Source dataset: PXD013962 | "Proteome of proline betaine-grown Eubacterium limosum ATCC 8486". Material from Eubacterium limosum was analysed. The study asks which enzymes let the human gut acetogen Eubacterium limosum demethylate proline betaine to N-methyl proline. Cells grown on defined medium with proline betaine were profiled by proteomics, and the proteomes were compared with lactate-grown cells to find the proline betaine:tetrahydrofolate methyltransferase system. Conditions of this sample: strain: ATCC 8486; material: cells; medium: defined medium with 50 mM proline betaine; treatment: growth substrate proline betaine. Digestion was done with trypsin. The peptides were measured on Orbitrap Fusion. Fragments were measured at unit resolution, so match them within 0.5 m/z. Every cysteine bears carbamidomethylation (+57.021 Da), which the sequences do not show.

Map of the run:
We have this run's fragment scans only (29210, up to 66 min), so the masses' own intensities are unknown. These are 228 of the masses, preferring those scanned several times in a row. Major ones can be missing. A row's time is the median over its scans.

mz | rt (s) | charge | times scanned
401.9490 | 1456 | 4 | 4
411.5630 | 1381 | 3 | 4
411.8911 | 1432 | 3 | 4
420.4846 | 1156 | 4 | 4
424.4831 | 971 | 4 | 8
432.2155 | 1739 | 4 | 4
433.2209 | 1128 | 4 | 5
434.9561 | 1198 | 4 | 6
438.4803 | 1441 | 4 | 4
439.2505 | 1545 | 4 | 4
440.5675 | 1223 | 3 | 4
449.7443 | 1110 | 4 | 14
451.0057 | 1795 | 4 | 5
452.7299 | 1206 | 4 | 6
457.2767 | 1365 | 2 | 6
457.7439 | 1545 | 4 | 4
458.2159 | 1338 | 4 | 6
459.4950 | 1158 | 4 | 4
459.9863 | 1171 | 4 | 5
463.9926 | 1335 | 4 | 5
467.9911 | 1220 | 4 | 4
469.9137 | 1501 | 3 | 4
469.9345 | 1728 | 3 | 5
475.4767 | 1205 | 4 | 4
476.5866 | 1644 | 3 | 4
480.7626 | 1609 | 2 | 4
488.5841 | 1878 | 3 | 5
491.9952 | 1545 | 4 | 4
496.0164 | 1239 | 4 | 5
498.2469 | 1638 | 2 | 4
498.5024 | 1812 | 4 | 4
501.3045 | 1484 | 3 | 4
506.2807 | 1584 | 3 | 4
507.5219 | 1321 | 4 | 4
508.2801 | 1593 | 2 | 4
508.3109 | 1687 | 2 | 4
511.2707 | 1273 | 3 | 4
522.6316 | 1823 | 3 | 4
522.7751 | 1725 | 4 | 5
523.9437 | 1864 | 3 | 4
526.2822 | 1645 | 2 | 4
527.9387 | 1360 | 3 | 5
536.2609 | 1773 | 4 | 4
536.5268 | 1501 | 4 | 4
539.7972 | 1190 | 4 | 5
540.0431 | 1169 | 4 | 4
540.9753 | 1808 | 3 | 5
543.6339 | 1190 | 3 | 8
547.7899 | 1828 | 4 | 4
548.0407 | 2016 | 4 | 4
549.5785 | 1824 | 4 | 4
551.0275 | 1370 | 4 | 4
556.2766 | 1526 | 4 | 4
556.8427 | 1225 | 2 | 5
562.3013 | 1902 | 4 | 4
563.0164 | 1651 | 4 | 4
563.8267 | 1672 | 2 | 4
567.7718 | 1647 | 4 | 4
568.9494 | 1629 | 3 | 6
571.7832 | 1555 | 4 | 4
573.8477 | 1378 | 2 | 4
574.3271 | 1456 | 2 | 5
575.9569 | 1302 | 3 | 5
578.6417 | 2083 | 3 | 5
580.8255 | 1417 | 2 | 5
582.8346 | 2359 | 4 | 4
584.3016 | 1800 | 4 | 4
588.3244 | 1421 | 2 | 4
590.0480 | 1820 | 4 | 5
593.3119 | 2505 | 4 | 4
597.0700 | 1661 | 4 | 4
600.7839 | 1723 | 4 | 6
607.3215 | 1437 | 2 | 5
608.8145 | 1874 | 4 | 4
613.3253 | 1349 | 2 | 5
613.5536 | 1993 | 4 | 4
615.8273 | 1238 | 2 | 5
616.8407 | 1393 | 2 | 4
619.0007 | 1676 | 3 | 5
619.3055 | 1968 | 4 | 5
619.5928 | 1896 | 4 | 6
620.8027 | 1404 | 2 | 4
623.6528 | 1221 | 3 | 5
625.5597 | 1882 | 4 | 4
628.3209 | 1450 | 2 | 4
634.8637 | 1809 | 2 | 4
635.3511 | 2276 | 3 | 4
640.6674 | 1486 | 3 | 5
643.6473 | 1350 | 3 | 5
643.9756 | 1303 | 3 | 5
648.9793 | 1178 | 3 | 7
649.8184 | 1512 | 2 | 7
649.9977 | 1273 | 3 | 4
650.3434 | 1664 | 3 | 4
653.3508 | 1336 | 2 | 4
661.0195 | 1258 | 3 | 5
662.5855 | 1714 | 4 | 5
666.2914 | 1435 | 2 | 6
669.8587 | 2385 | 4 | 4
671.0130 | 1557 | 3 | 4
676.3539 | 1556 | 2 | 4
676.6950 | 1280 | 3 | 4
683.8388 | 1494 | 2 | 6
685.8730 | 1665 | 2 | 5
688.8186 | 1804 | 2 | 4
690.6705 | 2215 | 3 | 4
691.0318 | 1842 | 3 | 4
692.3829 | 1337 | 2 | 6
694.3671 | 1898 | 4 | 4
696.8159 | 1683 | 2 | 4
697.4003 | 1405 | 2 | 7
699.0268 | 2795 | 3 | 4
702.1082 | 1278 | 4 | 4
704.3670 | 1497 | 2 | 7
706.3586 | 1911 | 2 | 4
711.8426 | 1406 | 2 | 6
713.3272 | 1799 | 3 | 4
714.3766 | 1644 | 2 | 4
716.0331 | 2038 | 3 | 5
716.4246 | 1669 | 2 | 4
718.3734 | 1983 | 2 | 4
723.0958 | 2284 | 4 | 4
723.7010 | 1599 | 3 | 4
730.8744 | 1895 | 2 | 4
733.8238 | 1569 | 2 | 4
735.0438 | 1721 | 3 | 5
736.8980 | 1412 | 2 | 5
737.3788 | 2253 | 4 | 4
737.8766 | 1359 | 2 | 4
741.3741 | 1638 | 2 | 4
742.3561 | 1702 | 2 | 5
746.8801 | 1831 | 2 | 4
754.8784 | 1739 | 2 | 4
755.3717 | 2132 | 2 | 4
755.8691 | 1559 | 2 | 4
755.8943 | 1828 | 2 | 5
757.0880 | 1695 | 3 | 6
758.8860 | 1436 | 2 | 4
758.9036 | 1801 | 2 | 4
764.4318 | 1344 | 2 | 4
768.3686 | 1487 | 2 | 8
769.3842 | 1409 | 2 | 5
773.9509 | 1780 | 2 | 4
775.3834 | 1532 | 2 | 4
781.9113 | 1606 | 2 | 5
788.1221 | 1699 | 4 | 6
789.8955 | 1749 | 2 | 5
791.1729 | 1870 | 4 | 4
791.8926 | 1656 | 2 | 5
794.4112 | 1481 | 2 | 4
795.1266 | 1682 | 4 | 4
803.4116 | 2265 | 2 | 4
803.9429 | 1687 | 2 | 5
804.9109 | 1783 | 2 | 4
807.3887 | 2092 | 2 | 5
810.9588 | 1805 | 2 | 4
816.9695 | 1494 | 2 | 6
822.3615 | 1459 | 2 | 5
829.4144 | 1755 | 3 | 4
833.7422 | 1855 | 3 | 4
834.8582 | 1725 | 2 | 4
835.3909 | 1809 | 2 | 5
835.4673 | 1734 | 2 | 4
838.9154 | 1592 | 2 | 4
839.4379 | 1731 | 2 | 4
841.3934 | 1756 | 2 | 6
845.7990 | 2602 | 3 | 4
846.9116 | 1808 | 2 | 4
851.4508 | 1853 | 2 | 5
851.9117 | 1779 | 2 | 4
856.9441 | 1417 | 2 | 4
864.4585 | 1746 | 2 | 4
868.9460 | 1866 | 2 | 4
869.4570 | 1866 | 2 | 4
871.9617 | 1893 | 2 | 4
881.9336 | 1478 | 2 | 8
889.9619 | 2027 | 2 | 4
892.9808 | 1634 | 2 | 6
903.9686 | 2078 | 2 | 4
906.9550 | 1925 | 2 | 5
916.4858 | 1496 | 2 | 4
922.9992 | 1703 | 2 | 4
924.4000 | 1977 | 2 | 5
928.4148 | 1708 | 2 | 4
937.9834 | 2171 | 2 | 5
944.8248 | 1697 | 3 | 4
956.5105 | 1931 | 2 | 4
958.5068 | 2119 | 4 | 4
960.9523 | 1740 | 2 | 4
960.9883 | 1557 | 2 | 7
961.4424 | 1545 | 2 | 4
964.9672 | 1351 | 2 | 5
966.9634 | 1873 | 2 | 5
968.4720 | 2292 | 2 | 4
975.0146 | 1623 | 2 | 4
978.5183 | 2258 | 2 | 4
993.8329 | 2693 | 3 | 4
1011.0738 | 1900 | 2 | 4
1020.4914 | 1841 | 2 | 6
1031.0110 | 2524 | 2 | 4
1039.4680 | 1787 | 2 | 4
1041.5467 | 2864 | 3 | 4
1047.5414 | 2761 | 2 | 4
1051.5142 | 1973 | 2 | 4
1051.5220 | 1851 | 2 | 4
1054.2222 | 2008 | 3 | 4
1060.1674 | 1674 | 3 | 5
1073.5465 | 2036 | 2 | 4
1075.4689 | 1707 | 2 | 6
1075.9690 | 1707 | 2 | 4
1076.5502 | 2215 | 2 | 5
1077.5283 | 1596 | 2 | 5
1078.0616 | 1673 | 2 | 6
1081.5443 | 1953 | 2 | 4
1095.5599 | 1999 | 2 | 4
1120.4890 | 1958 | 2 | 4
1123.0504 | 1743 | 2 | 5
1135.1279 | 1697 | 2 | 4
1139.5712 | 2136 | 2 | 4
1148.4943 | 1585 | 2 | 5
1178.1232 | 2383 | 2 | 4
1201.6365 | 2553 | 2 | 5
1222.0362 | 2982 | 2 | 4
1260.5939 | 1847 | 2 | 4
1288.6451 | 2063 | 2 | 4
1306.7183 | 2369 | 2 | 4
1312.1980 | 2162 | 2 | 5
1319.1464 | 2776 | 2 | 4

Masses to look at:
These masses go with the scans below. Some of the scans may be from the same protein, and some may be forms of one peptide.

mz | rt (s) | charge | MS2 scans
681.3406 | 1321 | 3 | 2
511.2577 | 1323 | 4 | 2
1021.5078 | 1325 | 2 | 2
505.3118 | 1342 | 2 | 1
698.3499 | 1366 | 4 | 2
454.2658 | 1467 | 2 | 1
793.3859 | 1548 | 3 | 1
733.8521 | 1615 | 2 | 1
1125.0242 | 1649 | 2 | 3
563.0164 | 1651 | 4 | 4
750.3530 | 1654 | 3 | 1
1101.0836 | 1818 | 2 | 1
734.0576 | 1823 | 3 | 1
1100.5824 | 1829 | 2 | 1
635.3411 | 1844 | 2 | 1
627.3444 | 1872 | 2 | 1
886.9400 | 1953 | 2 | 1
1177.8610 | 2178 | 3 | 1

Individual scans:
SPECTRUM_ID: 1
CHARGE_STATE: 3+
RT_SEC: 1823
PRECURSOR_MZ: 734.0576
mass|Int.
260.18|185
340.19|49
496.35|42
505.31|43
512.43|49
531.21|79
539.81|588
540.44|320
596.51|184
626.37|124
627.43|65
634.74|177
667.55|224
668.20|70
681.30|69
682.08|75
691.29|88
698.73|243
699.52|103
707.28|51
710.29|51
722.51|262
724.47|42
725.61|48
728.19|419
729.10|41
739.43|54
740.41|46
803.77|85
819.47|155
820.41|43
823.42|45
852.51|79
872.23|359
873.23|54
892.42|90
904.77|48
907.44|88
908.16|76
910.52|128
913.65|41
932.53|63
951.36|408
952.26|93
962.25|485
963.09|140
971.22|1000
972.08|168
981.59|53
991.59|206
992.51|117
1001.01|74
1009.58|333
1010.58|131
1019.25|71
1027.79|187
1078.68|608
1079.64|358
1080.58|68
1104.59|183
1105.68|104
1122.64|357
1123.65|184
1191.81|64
Fragment assignments: 971.22 (b(18)++); 1078.68 (y(9)+); 539.81 (y(9)++); 962.25 (b(18)-H2O++); 728.19 (parent-H2O+++); 951.36 (y(17)++); 872.23 (y(15)++); 1079.64 (y(9)+ M+1); 1122.64 (b(11)+); 1009.58 (b(10)+); 722.51 (b(14)-H2O++ or y(6)-NH3+); 667.55 (y(18)+++); 991.59 (b(10)-H2O+ or y(18)-H2O++); 1027.79 (b(19)++); 260.18 (y(2)+); 1123.65 (b(11)+ M+1); 596.51 (y(10)++); 1104.59 (b(11)-H2O+); 634.74 (y(17)+++); 1010.58 (b(10)+ M+1); 910.52 (b(9)+); 626.37 (y(5)+); 1105.68 (b(11)-H2O+ M+1); 892.42 (b(9)-H2O+); 907.44 (y(16)++); 691.29 (y(19)+++); 803.77 (y(14)++); 852.51 (y(7)+); 627.43 (y(5)+ M+1); 1191.81 (y(10)+); 739.43 (y(6)+); 981.59 (y(8)+); 710.29 (b(7)+); 512.43 (y(4)+); 505.31 (b(10)++); 496.35 (b(10)-H2O++); 913.65 (b(17)++)
Call: EAVSAHDSLVLPELLNHDIK (99%)
Protein: Glutamine amidotransferase type-2 domain-containing protein (B2M23_08895, A0AAC9W2Y7)

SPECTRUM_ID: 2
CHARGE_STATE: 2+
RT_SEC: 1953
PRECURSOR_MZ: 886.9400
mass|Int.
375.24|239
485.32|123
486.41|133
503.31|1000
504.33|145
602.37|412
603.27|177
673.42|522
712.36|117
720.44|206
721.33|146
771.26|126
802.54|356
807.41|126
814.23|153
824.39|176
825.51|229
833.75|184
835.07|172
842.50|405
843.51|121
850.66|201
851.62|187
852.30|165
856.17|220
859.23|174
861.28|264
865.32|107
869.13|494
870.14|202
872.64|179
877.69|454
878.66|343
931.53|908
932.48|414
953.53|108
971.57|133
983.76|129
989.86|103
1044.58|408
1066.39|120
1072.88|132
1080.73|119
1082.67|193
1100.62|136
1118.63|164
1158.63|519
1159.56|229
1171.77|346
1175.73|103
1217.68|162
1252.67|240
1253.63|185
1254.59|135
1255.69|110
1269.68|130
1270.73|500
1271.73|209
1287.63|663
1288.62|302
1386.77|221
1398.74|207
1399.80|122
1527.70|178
Fragment assignments: 503.31 (y(4)+); 931.53 (y(8)+); 1287.63 (y(11)+); 673.42 (y(6)+); 1158.63 (y(10)+); 877.69 (parent-H2O++); 932.48 (y(8)+ M+1); 602.37 (y(5)+); 1044.58 (y(9)+); 802.54 (y(7)+); 1288.62 (y(11)+ M+1); 1252.67 (b(12)-NH3+); 375.24 (y(3)+); 1159.56 (y(10)+ M+1); 1386.77 (y(12)+); 1253.63 (b(12)-NH3+ M+1); 603.27 (y(5)+ M+1); 824.39 (b(8)-NH3+); 504.33 (y(4)+ M+1); 1269.68 (b(12)+); 485.32 (b(5)+); 953.53 (b(9)-NH3+)
Call: VNATVENIEEAVQEAR selected as M+1 (90%)
Protein: Uncharacterized protein (B2M23_13120, A0AAC9W404)

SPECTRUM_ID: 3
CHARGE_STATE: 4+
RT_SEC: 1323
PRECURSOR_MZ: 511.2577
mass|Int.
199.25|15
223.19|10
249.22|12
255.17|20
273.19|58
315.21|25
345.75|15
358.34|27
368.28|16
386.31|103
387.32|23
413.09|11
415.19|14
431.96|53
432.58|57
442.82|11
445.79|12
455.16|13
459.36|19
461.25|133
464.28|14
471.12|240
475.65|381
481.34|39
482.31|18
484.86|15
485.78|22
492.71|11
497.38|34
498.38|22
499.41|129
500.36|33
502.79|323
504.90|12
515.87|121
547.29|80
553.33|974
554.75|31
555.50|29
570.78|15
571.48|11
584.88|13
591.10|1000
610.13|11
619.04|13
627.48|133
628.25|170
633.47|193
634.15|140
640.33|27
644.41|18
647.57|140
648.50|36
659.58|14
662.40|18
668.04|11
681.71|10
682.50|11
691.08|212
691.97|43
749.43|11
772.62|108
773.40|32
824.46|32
Fragment assignments: 591.10 (y(16)+++ or y(5)+); 553.33 (y(15)+++); 691.08 (y(13)++); 633.47 (y(17)+++); 647.57 (y(12)++); 461.25 (y(13)+++); 499.41 (b(5)+); 772.62 (y(14)++); 386.31 (b(4)+); 273.19 (b(3)+); 481.34 (b(5)-H2O+); 500.36 (b(5)+ M+1); 554.75 (y(10)++); 315.21 (y(3)+); 387.32 (b(4)+ M+1)
Call: GSQLIYSGQSHGHVFEPAK (99%)
Protein: Glutamine amidotransferase type-2 domain-containing protein (B2M23_08895, A0AAC9W2Y7)

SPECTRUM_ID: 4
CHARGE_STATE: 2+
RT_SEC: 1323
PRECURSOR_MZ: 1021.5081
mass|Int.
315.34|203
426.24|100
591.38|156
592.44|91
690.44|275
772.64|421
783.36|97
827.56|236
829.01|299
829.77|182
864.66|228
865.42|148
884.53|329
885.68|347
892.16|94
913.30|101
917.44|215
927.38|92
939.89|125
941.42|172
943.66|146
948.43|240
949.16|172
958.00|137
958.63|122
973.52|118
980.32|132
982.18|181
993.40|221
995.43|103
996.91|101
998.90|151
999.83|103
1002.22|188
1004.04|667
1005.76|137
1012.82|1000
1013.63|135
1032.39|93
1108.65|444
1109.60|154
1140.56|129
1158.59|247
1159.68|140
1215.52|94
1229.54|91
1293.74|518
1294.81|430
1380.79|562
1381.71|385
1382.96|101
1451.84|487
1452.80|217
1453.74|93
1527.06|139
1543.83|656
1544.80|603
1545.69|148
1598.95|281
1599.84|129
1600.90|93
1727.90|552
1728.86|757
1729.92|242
Fragment assignments: 1012.82 (parent-H2O++); 1543.83 (y(14)+); 1544.80 (y(14)+ M+1); 1380.79 (y(13)+); 1727.90 (b(16)+); 1293.74 (y(12)+); 1451.84 (b(14)+); 1108.65 (y(10)+); 1294.81 (y(12)+ M+1); 772.64 (y(14)++); 1381.71 (y(13)+ M+1); 885.68 (y(16)++); 884.53 (y(8)+); 829.01 (y(15)++); 1598.95 (b(15)+); 690.44 (y(6)+); 1158.59 (b(11)+); 827.56 (y(7)+); 864.66 (b(16)++); 1452.80 (b(14)+ M+1); 917.44 (b(9)-NH3+); 315.34 (y(3)+); 591.38 (y(5)+); 1109.60 (y(10)+ M+1); 1159.68 (b(11)+ M+1); 1140.56 (b(11)-H2O+); 1599.84 (b(15)+ M+1); 426.24 (y(4)-H2O+); 1215.52 (b(12)+)
Call: GSQLIYSGQSHGHVFEPAK (99%)
Protein: Glutamine amidotransferase type-2 domain-containing protein (B2M23_08895, A0AAC9W2Y7)

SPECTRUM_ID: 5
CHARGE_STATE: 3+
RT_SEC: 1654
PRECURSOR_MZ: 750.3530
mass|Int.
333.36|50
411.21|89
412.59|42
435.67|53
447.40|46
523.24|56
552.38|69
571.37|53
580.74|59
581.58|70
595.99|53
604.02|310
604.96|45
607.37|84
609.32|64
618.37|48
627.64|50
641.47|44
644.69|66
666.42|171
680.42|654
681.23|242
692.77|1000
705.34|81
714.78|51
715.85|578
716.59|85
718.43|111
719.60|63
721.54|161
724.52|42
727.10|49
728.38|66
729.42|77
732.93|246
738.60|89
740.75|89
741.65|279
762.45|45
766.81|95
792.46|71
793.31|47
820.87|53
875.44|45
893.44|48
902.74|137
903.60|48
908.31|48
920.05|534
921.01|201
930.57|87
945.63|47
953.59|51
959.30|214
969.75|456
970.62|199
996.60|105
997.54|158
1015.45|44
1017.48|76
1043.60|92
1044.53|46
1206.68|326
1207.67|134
Fragment assignments: 692.77 (y(17)+++); 920.05 (y(15)++); 969.75 (y(16)++); 1206.68 (y(10)+); 604.02 (y(10)++); 959.30 (b(17)++); 666.42 (y(5)+); 721.54 (y(18)+++); 902.74 (b(16)++); 1207.67 (y(10)+ M+1); 718.43 (b(6)+); 996.60 (y(8)+); 766.81 (y(13)++); 411.21 (b(4)+); 792.46 (b(14)++); 719.60 (b(6)+ M+1); 820.87 (b(15)++); 571.37 (b(5)+); 333.36 (y(2)+); 618.37 (b(11)-H2O++)
Call: SSHVCFSTHPLSQDGYLWK (99%)
Protein: Glutamine amidotransferase type-2 domain-containing protein (B2M23_08895, A0AAC9W2Y7)

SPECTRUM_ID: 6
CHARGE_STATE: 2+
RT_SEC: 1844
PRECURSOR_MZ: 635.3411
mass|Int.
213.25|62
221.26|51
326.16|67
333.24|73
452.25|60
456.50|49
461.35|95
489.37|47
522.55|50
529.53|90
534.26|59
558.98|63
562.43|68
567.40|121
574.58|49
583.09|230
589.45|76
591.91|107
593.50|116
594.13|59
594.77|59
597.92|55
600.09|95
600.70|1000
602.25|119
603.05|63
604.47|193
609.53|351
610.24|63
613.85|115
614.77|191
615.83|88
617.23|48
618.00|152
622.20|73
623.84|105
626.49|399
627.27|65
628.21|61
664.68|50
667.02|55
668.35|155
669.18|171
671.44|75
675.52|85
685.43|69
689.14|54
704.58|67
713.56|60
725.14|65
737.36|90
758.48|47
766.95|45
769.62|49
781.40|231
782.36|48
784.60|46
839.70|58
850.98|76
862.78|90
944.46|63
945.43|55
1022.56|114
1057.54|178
Fragment assignments: 626.49 (parent-H2O++); 781.40 (y(7)+); 1057.54 (y(9)+); 668.35 (y(6)+); 567.40 (y(5)+); 461.35 (a(4)+); 529.53 (y(9)++); 685.43 (b(6)-H2O+); 944.46 (y(8)+); 213.25 (b(2)+); 452.25 (y(4)+); 782.36 (y(7)+ M+1); 489.37 (b(4)+)
Call: VLLYLTDAM[+15.9949]SK (99%)
Protein: Glutamine amidotransferase type-2 domain-containing protein (B2M23_08895, A0AAC9W2Y7)

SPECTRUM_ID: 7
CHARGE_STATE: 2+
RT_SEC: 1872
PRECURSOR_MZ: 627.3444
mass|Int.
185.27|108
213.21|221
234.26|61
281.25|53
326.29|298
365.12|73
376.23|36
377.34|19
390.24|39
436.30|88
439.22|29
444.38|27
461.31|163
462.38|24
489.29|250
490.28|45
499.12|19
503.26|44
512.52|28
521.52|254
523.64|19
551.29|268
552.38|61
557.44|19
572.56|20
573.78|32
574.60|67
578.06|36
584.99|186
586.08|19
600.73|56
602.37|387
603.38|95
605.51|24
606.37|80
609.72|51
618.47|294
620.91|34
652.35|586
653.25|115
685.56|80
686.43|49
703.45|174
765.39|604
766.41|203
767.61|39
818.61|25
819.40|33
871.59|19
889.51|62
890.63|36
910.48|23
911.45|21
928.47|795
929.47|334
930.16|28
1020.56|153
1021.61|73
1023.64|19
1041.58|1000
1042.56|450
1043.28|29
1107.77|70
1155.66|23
Against scan 6, this peptide measures about 15.99 Da lighter. Shared peaks include scan 6's b(2)+ and b(4)+. Shifted by that mass: that scan's y(4)+ to 436.30, y(5)+ to 551.29, y(6)+ to 652.35, y(7)+ to 765.39, y(8)+ to 928.47.
Fragment assignments: 1041.58 (y(9)+); 928.47 (y(8)+); 765.39 (y(7)+); 652.35 (y(6)+); 1042.56 (y(9)+ M+1); 602.37 (b(5)+); 929.47 (y(8)+ M+1); 326.29 (b(3)+); 618.47 (parent-H2O++); 551.29 (y(5)+); 521.52 (y(9)++); 489.29 (b(4)+); 213.21 (b(2)+); 766.41 (y(7)+ M+1); 703.45 (b(6)+); 461.31 (a(4)+); 1020.56 (b(9)+); 653.25 (y(6)+ M+1); 185.27 (a(2)+); 603.38 (b(5)+ M+1); 436.30 (y(4)+); 685.56 (b(6)-H2O+); 1021.61 (b(9)+ M+1); 365.12 (y(3)+); 889.51 (b(8)+); 234.26 (y(2)+); 552.38 (y(5)+ M+1); 490.28 (b(4)+ M+1); 578.06 (y(10)++); 890.63 (b(8)+ M+1); 818.61 (b(7)+); 910.48 (y(8)-H2O+); 871.59 (b(8)-H2O+); 1023.64 (y(9)-H2O+)
Call: VLLYLTDAMSK (99%)
Protein: Glutamine amidotransferase type-2 domain-containing protein (B2M23_08895, A0AAC9W2Y7)

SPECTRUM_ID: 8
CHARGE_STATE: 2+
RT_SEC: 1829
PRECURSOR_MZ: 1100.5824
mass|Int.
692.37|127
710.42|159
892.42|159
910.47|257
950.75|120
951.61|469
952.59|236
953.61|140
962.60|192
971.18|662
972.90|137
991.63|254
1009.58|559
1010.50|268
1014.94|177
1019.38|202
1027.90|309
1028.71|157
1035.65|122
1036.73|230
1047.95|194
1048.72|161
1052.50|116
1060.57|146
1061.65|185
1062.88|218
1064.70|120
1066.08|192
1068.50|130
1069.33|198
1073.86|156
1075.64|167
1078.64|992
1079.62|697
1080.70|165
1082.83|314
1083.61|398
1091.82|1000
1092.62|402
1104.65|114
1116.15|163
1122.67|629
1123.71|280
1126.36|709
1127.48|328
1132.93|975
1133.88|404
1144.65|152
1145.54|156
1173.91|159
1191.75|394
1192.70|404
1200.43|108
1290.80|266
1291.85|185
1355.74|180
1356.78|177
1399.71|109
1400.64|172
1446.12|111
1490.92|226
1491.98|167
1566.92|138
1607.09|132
Same neutral mass as scan 1, at another charge and at about the same time. Recurring here: scan 1's b(7)+, b(9)+, b(10)+, b(11)+, b(18)++, y(9)+ and y(10)+.
Fragment assignments: 1091.82 (parent-H2O++); 1078.64 (y(9)+); 1079.62 (y(9)+ M+1); 971.18 (b(18)++); 1122.67 (b(11)+); 1009.58 (b(10)+); 1191.75 (y(10)+); 1123.71 (b(11)+ M+1); 1010.50 (b(10)+ M+1); 1290.80 (y(11)+); 910.47 (b(9)+); 991.63 (b(10)-H2O+ or y(18)-H2O++); 1490.92 (y(13)+); 1061.65 (y(9)-NH3+); 1291.85 (y(11)+ M+1); 1491.98 (y(13)+ M+1); 710.42 (b(7)+); 892.42 (b(9)-H2O+); 692.37 (b(7)-H2O+); 1104.65 (b(11)-H2O+)
Call: EAVSAHDSLVLPELLNHDIK (90%)
Protein: Glutamine amidotransferase type-2 domain-containing protein (B2M23_08895, A0AAC9W2Y7)

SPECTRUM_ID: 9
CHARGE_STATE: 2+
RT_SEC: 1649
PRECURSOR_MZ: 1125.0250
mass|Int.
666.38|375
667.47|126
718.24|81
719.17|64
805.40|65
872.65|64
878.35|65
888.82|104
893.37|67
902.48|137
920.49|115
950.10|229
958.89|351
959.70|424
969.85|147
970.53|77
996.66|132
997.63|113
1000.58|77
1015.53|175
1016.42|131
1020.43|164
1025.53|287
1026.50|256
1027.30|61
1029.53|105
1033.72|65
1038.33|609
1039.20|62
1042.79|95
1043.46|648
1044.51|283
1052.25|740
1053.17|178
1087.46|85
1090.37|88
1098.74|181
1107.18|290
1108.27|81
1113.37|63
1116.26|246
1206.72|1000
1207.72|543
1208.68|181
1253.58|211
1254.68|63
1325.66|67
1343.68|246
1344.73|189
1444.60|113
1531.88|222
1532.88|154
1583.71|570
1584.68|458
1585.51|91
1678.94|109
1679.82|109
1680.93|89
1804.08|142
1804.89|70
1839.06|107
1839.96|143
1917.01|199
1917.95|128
The same neutral mass as scan 5, in a different charge state and at about the same time. Recurring here: that scan's b(6)+, b(16)++, b(17)++, y(5)+, y(8)+ and y(10)+.
Fragment assignments: 1206.72 (y(10)+); 1052.25 (b(18)++); 1043.46 (b(9)+); 1038.33 (y(17)++); 1583.71 (b(14)+); 1207.72 (y(10)+ M+1); 1584.68 (b(14)+ M+1); 666.38 (y(5)+); 958.89 (b(17)++); 1025.53 (b(9)-H2O+); 1044.51 (b(9)+ M+1); 1116.26 (parent-H2O++); 1343.68 (y(11)+); 1531.88 (y(13)+); 1253.58 (b(11)+); 1917.01 (b(17)+); 1344.73 (y(11)+ M+1); 1532.88 (y(13)+ M+1); 902.48 (b(16)++); 996.66 (y(8)+); 1917.95 (b(17)+ M+1); 667.47 (y(5)+ M+1); 1444.60 (y(12)+); 1679.82 (y(14)+ M+1); 1678.94 (y(14)+); 718.24 (b(6)+); 893.37 (b(16)-H2O++); 1325.66 (y(11)-H2O+); 805.40 (b(7)+); 878.35 (a(8)+); 1254.68 (b(11)+ M+1)
Call: SSHVCFSTHPLSQDGYLWK (99%)
Protein: Glutamine amidotransferase type-2 domain-containing protein (B2M23_08895, A0AAC9W2Y7)

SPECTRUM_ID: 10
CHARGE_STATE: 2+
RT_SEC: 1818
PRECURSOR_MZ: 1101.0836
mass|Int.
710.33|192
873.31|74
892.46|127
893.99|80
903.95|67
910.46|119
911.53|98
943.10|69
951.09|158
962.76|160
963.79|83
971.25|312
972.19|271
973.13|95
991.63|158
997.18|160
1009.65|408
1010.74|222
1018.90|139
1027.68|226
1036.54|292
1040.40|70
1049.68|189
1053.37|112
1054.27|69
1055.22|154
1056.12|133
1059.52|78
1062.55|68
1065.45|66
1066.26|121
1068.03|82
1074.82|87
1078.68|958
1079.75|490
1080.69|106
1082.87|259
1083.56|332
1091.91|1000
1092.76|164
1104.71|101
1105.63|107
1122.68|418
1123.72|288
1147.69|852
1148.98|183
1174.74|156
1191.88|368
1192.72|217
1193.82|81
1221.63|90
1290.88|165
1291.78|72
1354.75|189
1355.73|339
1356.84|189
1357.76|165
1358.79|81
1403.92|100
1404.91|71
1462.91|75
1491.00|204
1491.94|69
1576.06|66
Fragment assignments: 1091.91 (parent-H2O++); 1078.68 (y(9)+); 1079.75 (y(9)+ M+1); 1122.68 (b(11)+); 1009.65 (b(10)+); 1191.88 (y(10)+); 971.25 (b(18)++); 1123.72 (b(11)+ M+1); 1010.74 (b(10)+ M+1); 1192.72 (y(10)+ M+1); 1491.00 (y(13)+); 710.33 (b(7)+); 1290.88 (y(11)+); 951.09 (y(17)++); 991.63 (b(10)-H2O+); 1174.74 (y(10)-NH3+); 892.46 (b(9)-H2O+); 910.46 (b(9)+); 1104.71 (b(11)-H2O+); 1403.92 (y(12)+); 1291.78 (y(11)+ M+1); 1404.91 (y(12)+ M+1); 1491.94 (y(13)+ M+1)
Call: EAVSAHDSLVLPELLNHDIK selected as M+1 (90%)
Protein: Glutamine amidotransferase type-2 domain-containing protein (B2M23_08895, A0AAC9W2Y7)

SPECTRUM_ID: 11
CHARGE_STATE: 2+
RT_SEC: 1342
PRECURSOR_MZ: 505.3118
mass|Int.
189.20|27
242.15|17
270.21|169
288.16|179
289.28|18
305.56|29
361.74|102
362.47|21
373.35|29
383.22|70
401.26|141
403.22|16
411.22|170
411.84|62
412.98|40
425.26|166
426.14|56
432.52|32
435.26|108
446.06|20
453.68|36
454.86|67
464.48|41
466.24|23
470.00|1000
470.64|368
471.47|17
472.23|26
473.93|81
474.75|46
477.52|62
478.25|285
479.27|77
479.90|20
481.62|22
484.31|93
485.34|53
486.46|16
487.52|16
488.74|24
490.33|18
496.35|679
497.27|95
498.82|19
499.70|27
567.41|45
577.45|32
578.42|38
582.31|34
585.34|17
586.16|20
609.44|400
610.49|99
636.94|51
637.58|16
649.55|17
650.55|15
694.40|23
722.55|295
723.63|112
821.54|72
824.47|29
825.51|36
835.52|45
Fragment assignments: 609.44 (y(5)+); 722.55 (y(6)+); 288.16 (b(3)+ or y(2)+); 411.22 (y(7)++); 270.21 (b(3)-H2O+ or y(2)-H2O+); 425.26 (y(3)+); 401.26 (b(4)+); 723.63 (y(6)+ M+1); 361.74 (y(6)++ or b(7)++); 610.49 (y(5)+ M+1); 821.54 (y(7)+); 383.22 (b(4)-H2O+); 454.86 (y(8)++); 426.14 (y(3)+ M+1); 567.41 (b(6)-H2O+); 835.52 (b(8)+); 189.20 (b(2)+); 694.40 (a(7)+); 585.34 (b(6)+)
Call: TSVLIAHIR (99%)
Protein: Glutamine amidotransferase type-2 domain-containing protein (B2M23_08895, A0AAC9W2Y7)

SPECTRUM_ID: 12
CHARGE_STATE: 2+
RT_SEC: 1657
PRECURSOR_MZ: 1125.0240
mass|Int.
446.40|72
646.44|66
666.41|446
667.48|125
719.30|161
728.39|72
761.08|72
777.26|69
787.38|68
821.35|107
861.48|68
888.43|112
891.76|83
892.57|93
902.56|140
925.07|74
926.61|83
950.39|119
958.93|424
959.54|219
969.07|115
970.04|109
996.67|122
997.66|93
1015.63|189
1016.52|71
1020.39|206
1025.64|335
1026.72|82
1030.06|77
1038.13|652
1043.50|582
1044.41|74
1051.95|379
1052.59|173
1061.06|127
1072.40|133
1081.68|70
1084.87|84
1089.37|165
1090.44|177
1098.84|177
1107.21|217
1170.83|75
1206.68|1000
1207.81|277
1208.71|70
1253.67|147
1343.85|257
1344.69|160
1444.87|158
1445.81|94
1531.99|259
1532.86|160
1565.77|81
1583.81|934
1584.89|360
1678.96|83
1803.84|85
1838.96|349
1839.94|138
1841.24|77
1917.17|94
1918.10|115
The same precursor as scan 9 and at about the same time. The peaks in common include scan 9's y(5)+, y(8)+, y(10)+, y(11)+, y(12)+, y(13)+, y(14)+ and y(17)++.
Fragment assignments: 1206.68 (y(10)+); 1583.81 (b(14)+); 1038.13 (y(17)++); 1043.50 (b(9)+); 666.41 (y(5)+); 958.93 (b(17)++); 1051.95 (b(18)++); 1584.89 (b(14)+ M+1); 1838.96 (y(15)+); 1207.81 (y(10)+ M+1); 1531.99 (y(13)+); 1343.85 (y(11)+); 1532.86 (y(13)+ M+1); 1344.69 (y(11)+ M+1); 1444.87 (y(12)+); 1253.67 (b(11)+); 902.56 (b(16)++); 1839.94 (y(15)+ M+1); 667.48 (y(5)+ M+1); 996.67 (y(8)+); 888.43 (b(8)-H2O+); 1445.81 (y(12)+ M+1); 892.57 (y(7)-NH3+); 997.66 (y(8)+ M+1); 1803.84 (b(16)+); 1678.96 (y(14)+); 1565.77 (b(14)-H2O+); 1044.41 (b(9)+ M+1); 446.40 (y(3)+); 1081.68 (y(18)++); 787.38 (b(7)-H2O+)
Call: SSHVCFSTHPLSQDGYLWK (99%)
Protein: Glutamine amidotransferase type-2 domain-containing protein (B2M23_08895, A0AAC9W2Y7)

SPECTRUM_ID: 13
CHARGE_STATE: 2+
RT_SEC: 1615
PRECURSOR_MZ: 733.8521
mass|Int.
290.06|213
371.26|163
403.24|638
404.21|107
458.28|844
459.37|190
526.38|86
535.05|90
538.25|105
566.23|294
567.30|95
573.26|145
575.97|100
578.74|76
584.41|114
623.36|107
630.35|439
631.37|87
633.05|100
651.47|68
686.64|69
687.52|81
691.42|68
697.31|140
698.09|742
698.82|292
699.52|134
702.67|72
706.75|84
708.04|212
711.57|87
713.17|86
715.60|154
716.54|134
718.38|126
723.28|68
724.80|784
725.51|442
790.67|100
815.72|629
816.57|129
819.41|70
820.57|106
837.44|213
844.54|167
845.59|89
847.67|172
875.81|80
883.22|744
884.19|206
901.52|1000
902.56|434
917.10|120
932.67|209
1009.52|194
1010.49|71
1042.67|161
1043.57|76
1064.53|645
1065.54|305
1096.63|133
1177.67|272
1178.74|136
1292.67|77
Fragment assignments: 901.52 (y(9)+); 458.28 (y(4)+); 724.80 (parent-H2O++); 1064.53 (y(10)+); 403.24 (b(3)+); 630.35 (y(6)+); 902.56 (y(9)+ M+1); 1065.54 (y(10)+ M+1); 566.23 (b(4)+); 1177.67 (y(11)+); 290.06 (b(2)+); 837.44 (b(7)+); 1009.52 (b(9)+); 459.37 (y(4)+ M+1); 844.54 (y(8)+); 371.26 (y(3)+); 573.26 (y(5)+); 1178.74 (y(11)+ M+1); 1096.63 (b(10)+); 718.38 (b(6)-H2O+); 623.36 (b(5)+); 404.21 (b(3)+ M+1); 538.25 (a(4)+); 567.30 (b(4)+ M+1); 845.59 (y(8)+ M+1); 631.37 (y(6)+ M+1); 1292.67 (b(12)+); 1010.49 (b(9)+ M+1); 819.41 (b(7)-H2O+)
Call: CELYGITGDSPVR (99%)
Protein: Glutamine amidotransferase type-2 domain-containing protein (B2M23_08895, A0AAC9W2Y7)

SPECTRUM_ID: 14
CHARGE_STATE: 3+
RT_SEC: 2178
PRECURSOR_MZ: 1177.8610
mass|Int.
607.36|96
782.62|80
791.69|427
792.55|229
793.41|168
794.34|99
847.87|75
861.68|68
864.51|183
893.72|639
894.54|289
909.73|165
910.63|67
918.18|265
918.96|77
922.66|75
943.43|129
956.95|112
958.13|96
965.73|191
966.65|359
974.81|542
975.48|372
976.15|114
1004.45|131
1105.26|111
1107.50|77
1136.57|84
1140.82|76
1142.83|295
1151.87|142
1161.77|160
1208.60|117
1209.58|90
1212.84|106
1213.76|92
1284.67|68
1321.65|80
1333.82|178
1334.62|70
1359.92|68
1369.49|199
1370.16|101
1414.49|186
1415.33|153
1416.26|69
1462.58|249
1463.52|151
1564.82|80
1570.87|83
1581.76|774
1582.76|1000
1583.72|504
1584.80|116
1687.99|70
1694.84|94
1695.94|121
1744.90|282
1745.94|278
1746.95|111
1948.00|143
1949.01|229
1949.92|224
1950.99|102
Fragment assignments: 1581.76 (y(14)+); 974.81 (b(17)++); 791.69 (y(14)++); 1462.58 (b(13)+ or b(26)++); 1949.01 (b(17)+); 1949.92 (b(17)+ M+1); 1369.49 (b(24)++); 864.51 (y(8)+); 1333.82 (b(23)++); 909.73 (b(16)-H2O++); 1161.77 (b(20)++); 1695.94 (y(15)+ M+1); 1208.60 (y(11)+); 1105.26 (b(19)++); 607.36 (y(5)+); 1694.84 (y(15)+); 1209.58 (y(11)+ M+1); 1321.65 (y(12)+); 1564.82 (y(14)-NH3+); 847.87 (y(15)++)
Call: EWTMAHN[+0.9840]GNIYSGMELLPYLDTQAGETDSER selected as M+2 (75%); alternatively EWTMAHNGN[+0.9840]IYSGMELLPYLDTQAGETDSER selected as M+2 (15%)
Protein: Glutamine amidotransferase type-2 domain-containing protein (B2M23_08895, A0AAC9W2Y7)

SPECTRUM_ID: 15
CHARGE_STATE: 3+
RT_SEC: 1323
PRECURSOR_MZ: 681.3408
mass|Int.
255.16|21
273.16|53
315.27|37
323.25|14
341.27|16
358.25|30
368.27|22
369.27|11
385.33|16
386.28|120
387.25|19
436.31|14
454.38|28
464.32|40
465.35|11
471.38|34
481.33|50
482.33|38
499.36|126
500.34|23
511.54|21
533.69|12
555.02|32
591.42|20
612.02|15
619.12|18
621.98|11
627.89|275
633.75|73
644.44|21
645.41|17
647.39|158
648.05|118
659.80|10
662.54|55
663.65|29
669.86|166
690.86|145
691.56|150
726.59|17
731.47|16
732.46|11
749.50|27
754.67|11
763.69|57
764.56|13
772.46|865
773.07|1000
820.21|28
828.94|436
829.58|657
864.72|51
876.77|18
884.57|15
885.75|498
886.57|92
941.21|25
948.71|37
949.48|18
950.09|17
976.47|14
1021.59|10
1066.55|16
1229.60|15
The same neutral mass as scan 4, at another charge and at about the same time. Recurring here: that scan's b(16)++, y(3)+, y(5)+, y(14)++, y(15)++ and y(16)++.
Fragment assignments: 772.46 (y(14)++); 885.75 (y(16)++); 828.94 (y(15)++); 647.39 (y(12)++); 690.86 (y(13)++); 499.36 (b(5)+); 386.28 (b(4)+); 273.16 (b(3)+); 864.72 (b(16)++); 481.33 (b(5)-H2O+); 315.27 (y(3)+); 948.71 (b(18)++); 471.38 (a(5)+); 555.02 (y(10)++); 358.25 (a(4)+); 749.50 (b(7)+); 500.34 (b(5)+ M+1); 368.27 (b(4)-H2O+); 644.44 (b(6)-H2O+); 255.16 (b(3)-H2O+); 591.42 (y(5)+); 387.25 (b(4)+ M+1)
Call: GSQLIYSGQSHGHVFEPAK (99%)
Protein: Glutamine amidotransferase type-2 domain-containing protein (B2M23_08895, A0AAC9W2Y7)

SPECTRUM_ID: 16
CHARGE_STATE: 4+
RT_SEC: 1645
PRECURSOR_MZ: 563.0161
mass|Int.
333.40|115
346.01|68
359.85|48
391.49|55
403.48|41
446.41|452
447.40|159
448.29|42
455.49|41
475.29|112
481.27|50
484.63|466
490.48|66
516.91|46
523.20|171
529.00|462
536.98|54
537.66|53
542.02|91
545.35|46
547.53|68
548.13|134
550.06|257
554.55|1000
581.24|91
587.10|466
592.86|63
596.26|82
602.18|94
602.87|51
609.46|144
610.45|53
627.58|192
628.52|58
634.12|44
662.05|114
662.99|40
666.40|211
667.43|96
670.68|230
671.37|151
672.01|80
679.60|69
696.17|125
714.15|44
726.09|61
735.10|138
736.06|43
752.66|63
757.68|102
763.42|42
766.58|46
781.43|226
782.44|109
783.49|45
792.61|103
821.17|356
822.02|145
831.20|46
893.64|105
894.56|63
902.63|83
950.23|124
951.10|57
The same neutral mass as scan 12, at another charge and at about the same time. The peaks in common include that scan's b(16)++, y(3)+ and y(5)+.
Fragment assignments: 529.00 (b(14)+++); 446.41 (y(3)+); 821.17 (b(15)++); 781.43 (y(6)+); 666.40 (y(5)+); 627.58 (b(11)++); 447.40 (y(3)+ M+1); 609.46 (y(4)+); 735.10 (b(13)++); 950.23 (b(17)-H2O++); 333.40 (y(2)+); 662.05 (b(12)-H2O++); 782.44 (y(6)+ M+1); 893.64 (b(16)-H2O++); 792.61 (b(14)++); 667.43 (y(5)+ M+1); 602.18 (b(16)+++); 902.63 (b(16)++); 610.45 (y(4)+ M+1); 766.58 (y(13)++)
Call: SSHVCFSTHPLSQDGYLWK (99%)
Protein: Glutamine amidotransferase type-2 domain-containing protein (B2M23_08895, A0AAC9W2Y7)

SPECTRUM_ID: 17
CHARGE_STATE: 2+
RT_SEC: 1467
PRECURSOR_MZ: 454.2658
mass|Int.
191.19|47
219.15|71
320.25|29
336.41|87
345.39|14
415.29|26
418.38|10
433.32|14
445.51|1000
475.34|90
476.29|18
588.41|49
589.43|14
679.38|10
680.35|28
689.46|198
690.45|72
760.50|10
Fragment assignments: 445.51 (parent-H2O++); 689.46 (y(7)+); 475.34 (y(5)+); 336.41 (y(7)-H2O++); 690.45 (b(7)+); 219.15 (b(2)+); 588.41 (y(6)+); 191.19 (a(2)+); 320.25 (b(3)+); 415.29 (b(4)-H2O+); 476.29 (y(5)+ M+1); 589.43 (y(6)+ M+1); 433.32 (b(4)+)
Call: FATIGSIAK (99%)
Protein: Glutamine amidotransferase type-2 domain-containing protein (B2M23_08895, A0AAC9W2Y7)

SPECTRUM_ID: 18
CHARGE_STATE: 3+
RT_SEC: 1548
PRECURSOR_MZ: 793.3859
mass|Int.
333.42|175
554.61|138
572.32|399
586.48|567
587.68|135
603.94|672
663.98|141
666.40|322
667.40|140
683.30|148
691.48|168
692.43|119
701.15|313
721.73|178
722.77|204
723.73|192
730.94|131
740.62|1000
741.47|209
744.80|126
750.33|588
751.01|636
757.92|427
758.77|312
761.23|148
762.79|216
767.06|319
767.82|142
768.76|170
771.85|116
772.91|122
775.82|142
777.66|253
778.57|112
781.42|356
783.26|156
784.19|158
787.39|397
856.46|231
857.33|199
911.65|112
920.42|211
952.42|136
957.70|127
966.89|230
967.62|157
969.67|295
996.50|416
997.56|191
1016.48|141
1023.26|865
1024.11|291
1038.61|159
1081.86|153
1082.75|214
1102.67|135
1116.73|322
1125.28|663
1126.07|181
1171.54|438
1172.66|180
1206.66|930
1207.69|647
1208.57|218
Fragment assignments: 1206.66 (y(10)+); 1023.26 (b(18)++); 603.94 (y(10)++); 1125.28 (y(19)++); 1207.69 (y(10)+ M+1); 586.48 (b(10)++); 1171.54 (b(10)+); 996.50 (y(8)+); 787.39 (parent-H2O+++); 781.42 (y(6)+); 666.40 (y(5)+); 969.67 (y(16)++); 856.46 (b(15)++); 920.42 (y(15)++); 722.77 (y(12)++); 997.56 (y(8)+ M+1); 1172.66 (b(10)+ M+1); 691.48 (b(12)++); 1081.86 (y(18)++); 1016.48 (b(9)-H2O+); 667.40 (y(5)+ M+1); 957.70 (b(17)-H2O++)
Call: KSSHVCFSTHPLSQDGYLWK selected as M+1 (99%)
Protein: Glutamine amidotransferase type-2 domain-containing protein (B2M23_08895, A0AAC9W2Y7)

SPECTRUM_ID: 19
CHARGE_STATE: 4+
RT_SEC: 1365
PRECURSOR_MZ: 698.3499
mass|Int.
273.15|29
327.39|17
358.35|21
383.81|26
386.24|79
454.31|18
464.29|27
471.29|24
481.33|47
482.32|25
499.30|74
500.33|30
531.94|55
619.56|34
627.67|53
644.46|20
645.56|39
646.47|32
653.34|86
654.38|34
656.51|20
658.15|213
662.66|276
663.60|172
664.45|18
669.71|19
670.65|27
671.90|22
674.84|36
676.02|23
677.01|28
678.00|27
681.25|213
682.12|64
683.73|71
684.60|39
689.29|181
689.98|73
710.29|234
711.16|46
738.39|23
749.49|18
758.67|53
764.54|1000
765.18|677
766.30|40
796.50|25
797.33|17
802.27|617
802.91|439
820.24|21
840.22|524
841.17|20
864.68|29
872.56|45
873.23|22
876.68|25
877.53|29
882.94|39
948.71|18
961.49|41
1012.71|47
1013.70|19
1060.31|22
Fragment assignments: 764.54 (y(20)+++); 802.27 (y(21)+++); 840.22 (y(22)+++); 710.29 (y(19)+++ or y(12)-H2O++); 681.25 (y(18)+++); 653.34 (y(5)+); 386.24 (b(4)+); 499.30 (b(5)+); 481.33 (b(5)-H2O+); 654.38 (y(5)+ M+1); 500.33 (b(5)+ M+1); 864.68 (b(16)++); 877.53 (y(7)-NH3+); 677.01 (b(13)++); 644.46 (b(6)-H2O+)
Call: GSQLIYSGQSHGHVFEPAKLPEHDR selected as M+1 (99%)
Protein: Glutamine amidotransferase type-2 domain-containing protein (B2M23_08895, A0AAC9W2Y7)

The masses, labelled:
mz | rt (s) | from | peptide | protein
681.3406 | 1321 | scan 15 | GSQLIYSGQSHGHVFEPAK | Glutamine amidotransferase type-2 domain-containing protein (A0AAC9W2Y7)
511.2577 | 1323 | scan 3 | GSQLIYSGQSHGHVFEPAK | Glutamine amidotransferase type-2 domain-containing protein (A0AAC9W2Y7)
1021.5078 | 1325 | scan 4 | GSQLIYSGQSHGHVFEPAK | Glutamine amidotransferase type-2 domain-containing protein (A0AAC9W2Y7)
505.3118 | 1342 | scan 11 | TSVLIAHIR | Glutamine amidotransferase type-2 domain-containing protein (A0AAC9W2Y7)
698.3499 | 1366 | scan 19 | GSQLIYSGQSHGHVFEPAKLPEHDR selected as M+1 | Glutamine amidotransferase type-2 domain-containing protein (A0AAC9W2Y7)
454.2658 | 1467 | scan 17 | FATIGSIAK | Glutamine amidotransferase type-2 domain-containing protein (A0AAC9W2Y7)
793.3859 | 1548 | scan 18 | KSSHVCFSTHPLSQDGYLWK selected as M+1 | Glutamine amidotransferase type-2 domain-containing protein (A0AAC9W2Y7)
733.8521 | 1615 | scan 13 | CELYGITGDSPVR | Glutamine amidotransferase type-2 domain-containing protein (A0AAC9W2Y7)
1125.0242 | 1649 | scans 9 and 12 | SSHVCFSTHPLSQDGYLWK | Glutamine amidotransferase type-2 domain-containing protein (A0AAC9W2Y7)
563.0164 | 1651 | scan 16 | SSHVCFSTHPLSQDGYLWK | Glutamine amidotransferase type-2 domain-containing protein (A0AAC9W2Y7)
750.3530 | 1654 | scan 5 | SSHVCFSTHPLSQDGYLWK | Glutamine amidotransferase type-2 domain-containing protein (A0AAC9W2Y7)
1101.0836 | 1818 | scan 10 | EAVSAHDSLVLPELLNHDIK selected as M+1 | Glutamine amidotransferase type-2 domain-containing protein (A0AAC9W2Y7)
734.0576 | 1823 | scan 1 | EAVSAHDSLVLPELLNHDIK | Glutamine amidotransferase type-2 domain-containing protein (A0AAC9W2Y7)
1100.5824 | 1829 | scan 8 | EAVSAHDSLVLPELLNHDIK | Glutamine amidotransferase type-2 domain-containing protein (A0AAC9W2Y7)
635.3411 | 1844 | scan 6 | VLLYLTDAM[+15.9949]SK | Glutamine amidotransferase type-2 domain-containing protein (A0AAC9W2Y7)
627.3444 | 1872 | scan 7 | VLLYLTDAMSK | Glutamine amidotransferase type-2 domain-containing protein (A0AAC9W2Y7)
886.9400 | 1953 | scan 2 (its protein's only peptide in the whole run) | VNATVENIEEAVQEAR selected as M+1 | Uncharacterized protein (A0AAC9W404) (rests on one peptide)
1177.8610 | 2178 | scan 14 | EWTMAHN[+0.9840]GNIYSGMELLPYLDTQAGETDSER selected as M+2 (uncertain) | Glutamine amidotransferase type-2 domain-containing protein (A0AAC9W2Y7)

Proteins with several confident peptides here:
- Scans 1, 3, 4, 5, 6, 7, 8, 9, 10, 11, 12, 13, 14, 15, 16, 17, 18 and 19: 10 peptides of Glutamine amidotransferase type-2 domain-containing protein (B2M23_08895, A0AAC9W2Y7). These scans cover residues 2-14, 49-86, 101-142, 198-217 and 229-253 of its 258 residues.